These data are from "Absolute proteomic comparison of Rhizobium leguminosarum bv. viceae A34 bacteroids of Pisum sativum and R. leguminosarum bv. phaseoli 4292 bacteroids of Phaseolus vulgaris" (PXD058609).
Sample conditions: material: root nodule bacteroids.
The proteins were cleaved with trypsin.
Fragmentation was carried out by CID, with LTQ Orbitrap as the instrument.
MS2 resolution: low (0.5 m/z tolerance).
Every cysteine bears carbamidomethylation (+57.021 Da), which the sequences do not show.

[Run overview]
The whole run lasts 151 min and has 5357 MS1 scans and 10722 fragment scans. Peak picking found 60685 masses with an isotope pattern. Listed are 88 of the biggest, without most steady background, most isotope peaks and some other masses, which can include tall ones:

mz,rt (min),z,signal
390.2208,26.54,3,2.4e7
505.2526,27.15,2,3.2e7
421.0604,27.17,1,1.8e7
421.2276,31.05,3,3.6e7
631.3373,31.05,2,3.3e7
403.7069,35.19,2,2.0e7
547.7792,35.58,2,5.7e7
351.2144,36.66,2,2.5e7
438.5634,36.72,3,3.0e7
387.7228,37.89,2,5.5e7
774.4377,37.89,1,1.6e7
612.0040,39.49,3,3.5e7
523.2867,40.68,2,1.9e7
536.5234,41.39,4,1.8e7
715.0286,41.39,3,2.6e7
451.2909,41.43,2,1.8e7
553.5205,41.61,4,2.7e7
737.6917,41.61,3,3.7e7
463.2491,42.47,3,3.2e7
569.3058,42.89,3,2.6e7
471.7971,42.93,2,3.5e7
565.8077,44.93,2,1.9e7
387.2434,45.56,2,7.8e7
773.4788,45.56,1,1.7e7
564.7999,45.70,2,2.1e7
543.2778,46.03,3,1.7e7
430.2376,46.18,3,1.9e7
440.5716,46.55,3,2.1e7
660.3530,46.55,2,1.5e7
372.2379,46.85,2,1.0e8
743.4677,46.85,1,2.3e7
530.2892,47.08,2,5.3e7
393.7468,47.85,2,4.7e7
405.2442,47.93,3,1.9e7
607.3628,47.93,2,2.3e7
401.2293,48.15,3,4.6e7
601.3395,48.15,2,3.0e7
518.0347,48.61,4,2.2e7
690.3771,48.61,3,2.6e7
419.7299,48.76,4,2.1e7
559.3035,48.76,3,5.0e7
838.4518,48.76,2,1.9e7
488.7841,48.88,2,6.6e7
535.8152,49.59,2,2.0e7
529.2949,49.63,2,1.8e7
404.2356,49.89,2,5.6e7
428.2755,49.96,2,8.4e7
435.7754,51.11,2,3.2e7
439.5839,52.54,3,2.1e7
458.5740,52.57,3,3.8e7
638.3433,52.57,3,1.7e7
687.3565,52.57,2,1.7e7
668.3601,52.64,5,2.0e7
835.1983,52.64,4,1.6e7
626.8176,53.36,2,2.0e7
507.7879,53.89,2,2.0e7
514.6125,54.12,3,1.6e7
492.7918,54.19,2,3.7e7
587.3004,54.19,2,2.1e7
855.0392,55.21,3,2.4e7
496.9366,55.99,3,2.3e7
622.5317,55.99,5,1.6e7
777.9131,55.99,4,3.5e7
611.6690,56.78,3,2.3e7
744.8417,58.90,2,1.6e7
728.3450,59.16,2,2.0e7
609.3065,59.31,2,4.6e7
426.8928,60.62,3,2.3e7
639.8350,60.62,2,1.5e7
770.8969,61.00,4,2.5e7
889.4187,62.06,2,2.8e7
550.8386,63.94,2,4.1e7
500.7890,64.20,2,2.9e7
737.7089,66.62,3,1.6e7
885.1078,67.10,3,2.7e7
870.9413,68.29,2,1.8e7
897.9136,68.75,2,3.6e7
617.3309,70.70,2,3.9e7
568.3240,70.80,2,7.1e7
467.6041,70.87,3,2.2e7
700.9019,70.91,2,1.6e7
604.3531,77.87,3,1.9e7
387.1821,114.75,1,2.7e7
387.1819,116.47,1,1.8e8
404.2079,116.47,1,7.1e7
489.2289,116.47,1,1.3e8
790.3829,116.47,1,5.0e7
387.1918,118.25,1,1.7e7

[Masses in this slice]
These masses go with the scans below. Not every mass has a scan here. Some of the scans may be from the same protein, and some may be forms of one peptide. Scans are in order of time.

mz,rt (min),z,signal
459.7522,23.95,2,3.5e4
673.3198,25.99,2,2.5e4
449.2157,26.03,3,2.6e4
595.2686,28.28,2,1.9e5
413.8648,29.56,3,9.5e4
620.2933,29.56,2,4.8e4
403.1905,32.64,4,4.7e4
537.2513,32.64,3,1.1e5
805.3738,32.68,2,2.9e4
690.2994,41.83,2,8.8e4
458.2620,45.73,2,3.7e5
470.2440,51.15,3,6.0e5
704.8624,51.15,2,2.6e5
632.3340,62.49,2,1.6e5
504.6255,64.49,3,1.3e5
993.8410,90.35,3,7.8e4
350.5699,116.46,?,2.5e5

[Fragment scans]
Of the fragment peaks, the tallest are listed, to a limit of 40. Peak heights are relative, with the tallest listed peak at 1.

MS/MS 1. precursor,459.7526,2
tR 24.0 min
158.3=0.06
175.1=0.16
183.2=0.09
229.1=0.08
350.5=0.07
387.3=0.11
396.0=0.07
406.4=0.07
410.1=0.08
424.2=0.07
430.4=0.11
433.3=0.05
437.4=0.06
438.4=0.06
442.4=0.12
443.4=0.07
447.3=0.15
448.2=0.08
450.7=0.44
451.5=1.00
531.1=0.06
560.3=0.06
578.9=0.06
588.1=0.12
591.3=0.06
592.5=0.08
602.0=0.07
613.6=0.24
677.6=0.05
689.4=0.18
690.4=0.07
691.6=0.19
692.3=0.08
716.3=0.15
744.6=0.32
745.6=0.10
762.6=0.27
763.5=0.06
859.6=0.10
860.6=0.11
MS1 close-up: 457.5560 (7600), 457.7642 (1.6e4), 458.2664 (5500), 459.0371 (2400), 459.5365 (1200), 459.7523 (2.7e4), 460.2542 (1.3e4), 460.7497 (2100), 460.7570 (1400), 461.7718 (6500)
Labelled peaks:
| m/z | ion |
|---|---|
| 158.3 | y_1-NH3 |
| 437.4 | b_4-H2O |
| 438.4 | b_4-NH3 |
| 450.7 | parent-H2O²⁺ |
| 592.5 | y_5 |
| 613.6 | b_6 |
| 691.6 | y_6 |
| 744.6 | b_7 |
| 762.6 | y_7 |
| 763.5 | y_7+i |
Interpretation: RAVQSAMR
How sure: 99%

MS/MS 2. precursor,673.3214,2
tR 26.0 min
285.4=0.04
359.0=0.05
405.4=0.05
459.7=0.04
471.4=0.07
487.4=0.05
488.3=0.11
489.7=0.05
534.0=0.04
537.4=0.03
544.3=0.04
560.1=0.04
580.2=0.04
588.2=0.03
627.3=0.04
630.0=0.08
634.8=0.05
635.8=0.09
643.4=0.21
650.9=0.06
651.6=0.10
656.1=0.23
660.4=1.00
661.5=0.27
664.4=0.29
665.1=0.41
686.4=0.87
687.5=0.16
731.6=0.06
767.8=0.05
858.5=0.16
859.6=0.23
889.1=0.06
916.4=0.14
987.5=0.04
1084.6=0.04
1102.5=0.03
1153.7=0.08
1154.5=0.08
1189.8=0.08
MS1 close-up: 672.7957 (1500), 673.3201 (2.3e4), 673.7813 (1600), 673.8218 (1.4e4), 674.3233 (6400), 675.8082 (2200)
Labelled peaks:
| m/z | ion |
|---|---|
| 471.4 | b_4-NH3 |
| 487.4 | y_5 |
| 488.3 | b_4 |
| 560.1 | y_11²⁺ |
| 643.4 | b_6-NH3 |
| 660.4 | b_6 |
| 661.5 | b_6+i |
| 664.4 | parent-H2O²⁺ |
| 686.4 | y_7 |
| 687.5 | y_7+i |
| 731.6 | b_7 |
| 858.5 | y_9 |
| 859.6 | b_8 |
| 916.4 | b_9 |
| 987.5 | y_10 |
| 1084.6 | b_11 |
| 1153.7 | b_12-H2O |
| 1154.5 | b_12-NH3 |
| 1189.8 | y_12 |
Interpretation: RAMEGDAQGPASR
How sure: 99%

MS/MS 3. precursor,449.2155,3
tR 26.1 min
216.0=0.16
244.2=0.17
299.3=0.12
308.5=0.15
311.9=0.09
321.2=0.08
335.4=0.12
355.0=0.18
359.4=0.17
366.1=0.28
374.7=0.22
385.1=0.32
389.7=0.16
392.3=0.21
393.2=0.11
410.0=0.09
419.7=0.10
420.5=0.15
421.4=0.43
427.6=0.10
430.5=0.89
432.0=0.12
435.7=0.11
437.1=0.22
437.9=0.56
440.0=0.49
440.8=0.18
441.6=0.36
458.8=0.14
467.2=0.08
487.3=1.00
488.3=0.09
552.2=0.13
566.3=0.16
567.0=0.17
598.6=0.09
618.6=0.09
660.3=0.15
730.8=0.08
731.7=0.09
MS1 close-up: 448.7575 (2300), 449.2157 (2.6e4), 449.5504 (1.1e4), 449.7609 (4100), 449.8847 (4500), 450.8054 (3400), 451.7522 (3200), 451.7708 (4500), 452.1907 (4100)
Labelled peaks:
| m/z | ion |
|---|---|
| 244.2 | y_2-H2O or y_5²⁺ |
| 308.5 | y_6²⁺ |
| 359.4 | b_3 |
| 430.5 | y_4 or b_8²⁺ |
| 458.8 | b_9²⁺ |
| 487.3 | y_5 |
| 660.3 | b_6 |
Interpretation: RAMEGDAQGPASR
How sure: 99%

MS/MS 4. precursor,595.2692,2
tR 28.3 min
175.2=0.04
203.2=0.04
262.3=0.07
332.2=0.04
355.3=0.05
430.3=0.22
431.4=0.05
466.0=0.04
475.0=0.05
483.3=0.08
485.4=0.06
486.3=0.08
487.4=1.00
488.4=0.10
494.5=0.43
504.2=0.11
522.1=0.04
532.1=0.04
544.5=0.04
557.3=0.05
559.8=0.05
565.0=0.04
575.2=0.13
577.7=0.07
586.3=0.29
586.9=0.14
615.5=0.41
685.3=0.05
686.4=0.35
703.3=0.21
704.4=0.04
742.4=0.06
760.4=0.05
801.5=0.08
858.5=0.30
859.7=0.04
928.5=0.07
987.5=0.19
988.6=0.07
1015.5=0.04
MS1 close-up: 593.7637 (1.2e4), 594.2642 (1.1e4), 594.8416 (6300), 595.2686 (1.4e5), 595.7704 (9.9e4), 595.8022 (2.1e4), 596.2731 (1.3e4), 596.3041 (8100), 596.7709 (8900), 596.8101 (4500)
Against scan 3, this peptide measures about 156.10 Da lighter. Shared peaks include that scan's y_5. Shifted by that mass: that scan's b_3 to 203.2 (b_2 here), b_6 to 504.2 (b_5 here).
Labelled peaks:
| m/z | ion |
|---|---|
| 203.2 | b_2 |
| 262.3 | y_2 |
| 332.2 | b_3 |
| 430.3 | y_4 |
| 431.4 | y_4+i |
| 485.4 | y_10-H2O²⁺ |
| 486.3 | b_5-H2O |
| 487.4 | y_5 |
| 488.4 | y_5+i |
| 494.5 | y_10²⁺ |
| 504.2 | b_5 |
| 557.3 | b_6-H2O |
| 559.8 | y_11²⁺ |
| 575.2 | b_6 |
| 586.3 | parent-H2O²⁺ |
| 615.5 | y_6 |
| 685.3 | b_7-H2O |
| 686.4 | y_7 |
| 703.3 | b_7 |
| 704.4 | b_7+i |
| 742.4 | b_8-H2O |
| 760.4 | b_8 |
| 801.5 | y_8 |
| 858.5 | y_9 |
| 859.7 | y_9+i |
| 928.5 | b_10 |
| 987.5 | y_10 |
| 988.6 | y_10+i |
| 1015.5 | b_11 |
Interpretation: AMEGDAQGPASR
How sure: 99%

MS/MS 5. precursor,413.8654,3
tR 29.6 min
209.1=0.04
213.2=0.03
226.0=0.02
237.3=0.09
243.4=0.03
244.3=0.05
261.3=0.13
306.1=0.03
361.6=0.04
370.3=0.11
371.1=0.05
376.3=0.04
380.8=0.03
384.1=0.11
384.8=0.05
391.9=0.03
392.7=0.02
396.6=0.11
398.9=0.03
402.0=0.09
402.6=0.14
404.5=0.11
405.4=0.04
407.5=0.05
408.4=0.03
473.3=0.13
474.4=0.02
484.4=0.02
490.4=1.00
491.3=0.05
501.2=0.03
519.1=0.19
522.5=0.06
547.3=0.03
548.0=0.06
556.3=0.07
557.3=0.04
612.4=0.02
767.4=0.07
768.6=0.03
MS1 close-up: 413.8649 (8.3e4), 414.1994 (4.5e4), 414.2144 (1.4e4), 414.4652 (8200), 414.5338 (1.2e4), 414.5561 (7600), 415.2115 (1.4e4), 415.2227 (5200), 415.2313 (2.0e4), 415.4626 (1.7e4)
Labelled peaks:
| m/z | ion |
|---|---|
| 237.3 | y_4²⁺ |
| 261.3 | y_2 |
| 370.3 | y_6²⁺ |
| 376.3 | y_3 |
| 384.1 | b_6²⁺ |
| 473.3 | y_4 |
| 474.4 | y_4+i |
| 490.4 | b_8²⁺ |
| 501.2 | b_4 |
| 547.3 | b_9²⁺ |
| 612.4 | b_5-H2O |
| 767.4 | b_6 |
| 768.6 | b_6+i |
Interpretation: (pyro)-QFNKEHPDNK
How sure: 99%

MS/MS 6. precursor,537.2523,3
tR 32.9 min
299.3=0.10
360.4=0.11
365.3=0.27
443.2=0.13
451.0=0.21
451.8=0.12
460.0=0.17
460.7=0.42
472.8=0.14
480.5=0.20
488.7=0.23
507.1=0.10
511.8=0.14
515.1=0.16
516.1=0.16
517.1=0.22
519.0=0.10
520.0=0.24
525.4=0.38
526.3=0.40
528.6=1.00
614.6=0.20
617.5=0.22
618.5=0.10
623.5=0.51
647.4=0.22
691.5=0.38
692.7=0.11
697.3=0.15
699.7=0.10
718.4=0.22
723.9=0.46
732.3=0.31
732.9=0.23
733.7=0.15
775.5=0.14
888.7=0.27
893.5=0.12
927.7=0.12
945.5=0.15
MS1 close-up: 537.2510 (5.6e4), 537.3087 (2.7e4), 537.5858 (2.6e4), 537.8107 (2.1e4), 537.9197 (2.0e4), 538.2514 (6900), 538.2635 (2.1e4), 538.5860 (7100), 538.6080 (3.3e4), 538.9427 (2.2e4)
Labelled peaks:
| m/z | ion |
|---|---|
| 365.3 | y_3 |
| 460.7 | y_8²⁺ |
| 480.5 | y_4 |
| 614.6 | b_11-H2O²⁺ |
| 617.5 | y_5 |
| 618.5 | y_5+i |
| 623.5 | b_11²⁺ |
| 691.5 | b_6 |
| 692.7 | b_6+i |
| 697.3 | b_12²⁺ |
| 718.4 | y_6 |
| 732.3 | b_13²⁺ |
Interpretation: GRQGYESNTHDFAK
How sure: 99%

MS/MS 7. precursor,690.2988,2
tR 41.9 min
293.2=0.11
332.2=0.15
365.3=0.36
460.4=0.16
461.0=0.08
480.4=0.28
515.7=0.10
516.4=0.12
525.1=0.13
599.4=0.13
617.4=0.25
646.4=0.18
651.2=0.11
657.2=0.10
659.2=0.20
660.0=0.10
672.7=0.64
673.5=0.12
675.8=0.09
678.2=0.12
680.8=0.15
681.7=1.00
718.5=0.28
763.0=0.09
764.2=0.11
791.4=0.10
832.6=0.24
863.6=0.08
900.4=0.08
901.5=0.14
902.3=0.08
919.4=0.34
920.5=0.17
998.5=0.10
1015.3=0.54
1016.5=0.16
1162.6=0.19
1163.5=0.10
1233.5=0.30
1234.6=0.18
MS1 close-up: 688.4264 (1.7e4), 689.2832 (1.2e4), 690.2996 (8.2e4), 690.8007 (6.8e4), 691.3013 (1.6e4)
Relative to scan 6, the neutral mass is about 230.15 Da lighter. The peaks in common include that scan's y_3, y_4, y_5, y_6 and y_8²⁺.
Labelled peaks:
| m/z | ion |
|---|---|
| 332.2 | b_3 |
| 365.3 | y_3 |
| 460.4 | y_8²⁺ |
| 480.4 | y_4 |
| 525.1 | y_9²⁺ |
| 599.4 | y_5-H2O |
| 617.4 | y_5 |
| 681.7 | parent-H2O²⁺ |
| 718.5 | y_6 |
| 832.6 | y_7 |
| 900.4 | b_8 |
| 901.5 | y_8-H2O |
| 902.3 | y_8-H2O+i |
| 919.4 | y_8 |
| 920.5 | y_8+i |
| 998.5 | b_9-NH3 |
| 1015.3 | b_9 |
| 1016.5 | b_9+i |
| 1162.6 | b_10 |
| 1163.5 | b_10+i |
| 1233.5 | b_11 |
| 1234.6 | b_11+i |
Interpretation: (pyro)-QGYESNTHDFAK
How sure: 99%

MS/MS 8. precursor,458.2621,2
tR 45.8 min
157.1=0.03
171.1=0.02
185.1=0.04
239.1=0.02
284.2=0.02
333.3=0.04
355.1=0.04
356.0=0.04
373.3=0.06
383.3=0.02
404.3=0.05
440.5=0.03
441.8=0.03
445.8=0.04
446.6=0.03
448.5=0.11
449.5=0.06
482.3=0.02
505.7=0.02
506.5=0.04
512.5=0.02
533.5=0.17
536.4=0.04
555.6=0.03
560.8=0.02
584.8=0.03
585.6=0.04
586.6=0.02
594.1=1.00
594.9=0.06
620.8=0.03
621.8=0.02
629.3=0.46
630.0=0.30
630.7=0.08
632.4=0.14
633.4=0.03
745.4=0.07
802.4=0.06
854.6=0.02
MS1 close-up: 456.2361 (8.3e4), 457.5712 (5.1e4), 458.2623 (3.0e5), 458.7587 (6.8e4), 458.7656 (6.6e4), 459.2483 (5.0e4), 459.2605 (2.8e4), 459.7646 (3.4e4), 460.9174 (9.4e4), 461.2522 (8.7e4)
Labelled peaks:
| m/z | ion |
|---|---|
| 171.1 | b_2 |
| 284.2 | b_3 |
| 373.3 | y_7²⁺ |
| 383.3 | b_4 |
| 404.3 | y_4 |
| 512.5 | b_5 |
| 533.5 | y_5 |
| 632.4 | y_6 |
| 633.4 | y_6+i |
| 745.4 | y_7 |
| 802.4 | y_8 |
Interpretation: LGLVEGEAK
How sure: 99%

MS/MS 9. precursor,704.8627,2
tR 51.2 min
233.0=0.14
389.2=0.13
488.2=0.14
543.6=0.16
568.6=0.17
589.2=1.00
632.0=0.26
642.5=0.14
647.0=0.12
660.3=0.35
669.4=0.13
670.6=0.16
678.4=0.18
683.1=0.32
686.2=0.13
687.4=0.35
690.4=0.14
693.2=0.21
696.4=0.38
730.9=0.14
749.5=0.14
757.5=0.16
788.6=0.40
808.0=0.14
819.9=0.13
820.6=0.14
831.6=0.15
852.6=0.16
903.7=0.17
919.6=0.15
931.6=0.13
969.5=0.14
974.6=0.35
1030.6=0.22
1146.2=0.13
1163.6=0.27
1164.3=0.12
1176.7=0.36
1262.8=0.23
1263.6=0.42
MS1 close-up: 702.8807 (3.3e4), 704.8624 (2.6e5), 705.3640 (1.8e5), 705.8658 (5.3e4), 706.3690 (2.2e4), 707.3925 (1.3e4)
Labelled peaks:
| m/z | ion |
|---|---|
| 233.0 | b_2 |
| 488.2 | b_5-H2O or y_9²⁺ |
| 589.2 | y_11²⁺ or y_5 |
| 632.0 | b_12²⁺ |
| 660.3 | y_6 |
| 749.5 | b_7 |
| 788.6 | y_7 |
| 820.6 | b_8 |
| 903.7 | y_8 |
| 974.6 | y_9 |
| 1163.6 | b_11 |
| 1176.7 | y_11 |
| 1262.8 | b_12 |
Interpretation: TMSDADKAPFVVK
How sure: 99%

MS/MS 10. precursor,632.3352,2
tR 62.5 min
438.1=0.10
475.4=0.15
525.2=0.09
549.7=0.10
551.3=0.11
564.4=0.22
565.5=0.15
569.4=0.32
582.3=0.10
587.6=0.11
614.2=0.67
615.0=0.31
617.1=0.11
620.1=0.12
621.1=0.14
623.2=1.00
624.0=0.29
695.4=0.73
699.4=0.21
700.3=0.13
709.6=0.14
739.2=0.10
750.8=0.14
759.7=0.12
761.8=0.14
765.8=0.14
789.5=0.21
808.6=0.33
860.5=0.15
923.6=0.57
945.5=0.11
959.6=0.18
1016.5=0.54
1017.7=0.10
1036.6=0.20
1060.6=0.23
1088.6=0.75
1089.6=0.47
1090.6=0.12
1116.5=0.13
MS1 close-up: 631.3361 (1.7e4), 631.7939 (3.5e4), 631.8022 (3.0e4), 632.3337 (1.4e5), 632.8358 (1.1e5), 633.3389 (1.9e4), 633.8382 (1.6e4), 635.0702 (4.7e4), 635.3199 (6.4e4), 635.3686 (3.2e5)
Labelled peaks:
| m/z | ion |
|---|---|
| 475.4 | y_5 |
| 551.3 | b_6-H2O |
| 569.4 | b_6 |
| 623.2 | parent-H2O²⁺ |
| 695.4 | y_7 |
| 789.5 | b_8 |
| 808.6 | y_8 |
| 860.5 | b_9 |
| 923.6 | y_9 |
| 1036.6 | y_10 |
| 1060.6 | b_11 |
Interpretation: AGVLDIGYAEAGK
How sure: 99%

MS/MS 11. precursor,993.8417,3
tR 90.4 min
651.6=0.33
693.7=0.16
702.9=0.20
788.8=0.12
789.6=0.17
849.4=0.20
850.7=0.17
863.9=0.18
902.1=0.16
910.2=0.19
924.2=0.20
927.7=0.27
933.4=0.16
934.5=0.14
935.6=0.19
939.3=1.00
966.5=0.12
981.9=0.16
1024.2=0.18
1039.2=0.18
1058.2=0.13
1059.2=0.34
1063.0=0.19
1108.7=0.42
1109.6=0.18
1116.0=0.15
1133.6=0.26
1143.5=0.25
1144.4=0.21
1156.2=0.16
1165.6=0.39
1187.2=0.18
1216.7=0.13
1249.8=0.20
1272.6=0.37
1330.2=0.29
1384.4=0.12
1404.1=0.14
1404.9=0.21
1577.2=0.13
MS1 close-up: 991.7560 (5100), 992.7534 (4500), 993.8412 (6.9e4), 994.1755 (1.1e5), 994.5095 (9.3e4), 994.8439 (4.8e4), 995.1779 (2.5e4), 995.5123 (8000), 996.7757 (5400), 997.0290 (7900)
Labelled peaks:
| m/z | ion |
|---|---|
| 651.6 | y_5 |
| 693.7 | b_14-H2O²⁺ |
| 850.7 | b_17²⁺ |
| 863.9 | y_7 |
| 924.2 | b_18²⁺ |
| 939.3 | b_27³⁺ |
| 1059.2 | b_21²⁺ |
| 1063.0 | y_9 |
| 1108.7 | b_22²⁺ |
| 1165.6 | b_23²⁺ |
| 1272.6 | b_25²⁺ |
| 1404.1 | b_14 |
| 1577.2 | y_14 |
Interpretation: TIDGGIGHNLPQEAPQAFAQAVIDVDRF
How sure: 90%

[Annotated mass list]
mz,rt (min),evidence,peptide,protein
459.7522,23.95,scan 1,RAVQSAMR,rpsC
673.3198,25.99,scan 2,RAMEGDAQGPASR,rpsC
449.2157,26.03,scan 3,RAMEGDAQGPASR,rpsC
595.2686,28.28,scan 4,AMEGDAQGPASR,rpsC
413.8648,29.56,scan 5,(pyro)-QFNKEHPDNK,HMG box domain-containing protein (V7AQT2)
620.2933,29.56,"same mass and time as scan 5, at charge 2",(pyro)-QFNKEHPDNK,HMG box domain-containing protein (V7AQT2)
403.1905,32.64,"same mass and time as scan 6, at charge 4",GRQGYESNTHDFAK,Alpha/beta hydrolase family protein (A0A2Z4YBH0)
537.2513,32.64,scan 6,GRQGYESNTHDFAK,Alpha/beta hydrolase family protein (A0A2Z4YBH0)
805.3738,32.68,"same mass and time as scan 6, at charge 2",GRQGYESNTHDFAK,Alpha/beta hydrolase family protein (A0A2Z4YBH0)
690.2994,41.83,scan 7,(pyro)-QGYESNTHDFAK,Alpha/beta hydrolase family protein (A0A2Z4YBH0)
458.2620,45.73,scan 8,LGLVEGEAK,Alpha/beta hydrolase family protein (A0A2Z4YBH0)
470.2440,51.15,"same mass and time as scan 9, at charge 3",TMSDADKAPFVVK,HMG box domain-containing protein (V7AQT2)
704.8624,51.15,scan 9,TMSDADKAPFVVK,HMG box domain-containing protein (V7AQT2)
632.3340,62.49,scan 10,AGVLDIGYAEAGK,Alpha/beta hydrolase family protein (A0A2Z4YBH0)
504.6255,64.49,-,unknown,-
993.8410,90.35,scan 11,TIDGGIGHNLPQEAPQAFAQAVIDVDRF,Alpha/beta hydrolase family protein (A0A2Z4YBH0)
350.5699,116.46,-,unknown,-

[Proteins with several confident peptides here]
- Scans 1, 2, 3 and 4: 3 peptides of Small ribosomal subunit protein uS3 (rpsC, B5ZYU1). These scans cover residues 136-143 and 218-230 of its 243 residues.
- Scans 5 and 9: 2 peptides of HMG box domain-containing protein (PHAVU_009G012000g, V7AQT2, Phaseolus vulgaris). These scans cover residues 61-70 and 85-97 of its 152 residues.
- Scans 6, 7, 8, 10 and 11: 5 peptides of Alpha/beta hydrolase family protein (DLJ82_0915, A0A2Z4YBH0). These scans cover residues 61-73, 212-225, 266-274 and 322-349 of its 349 residues.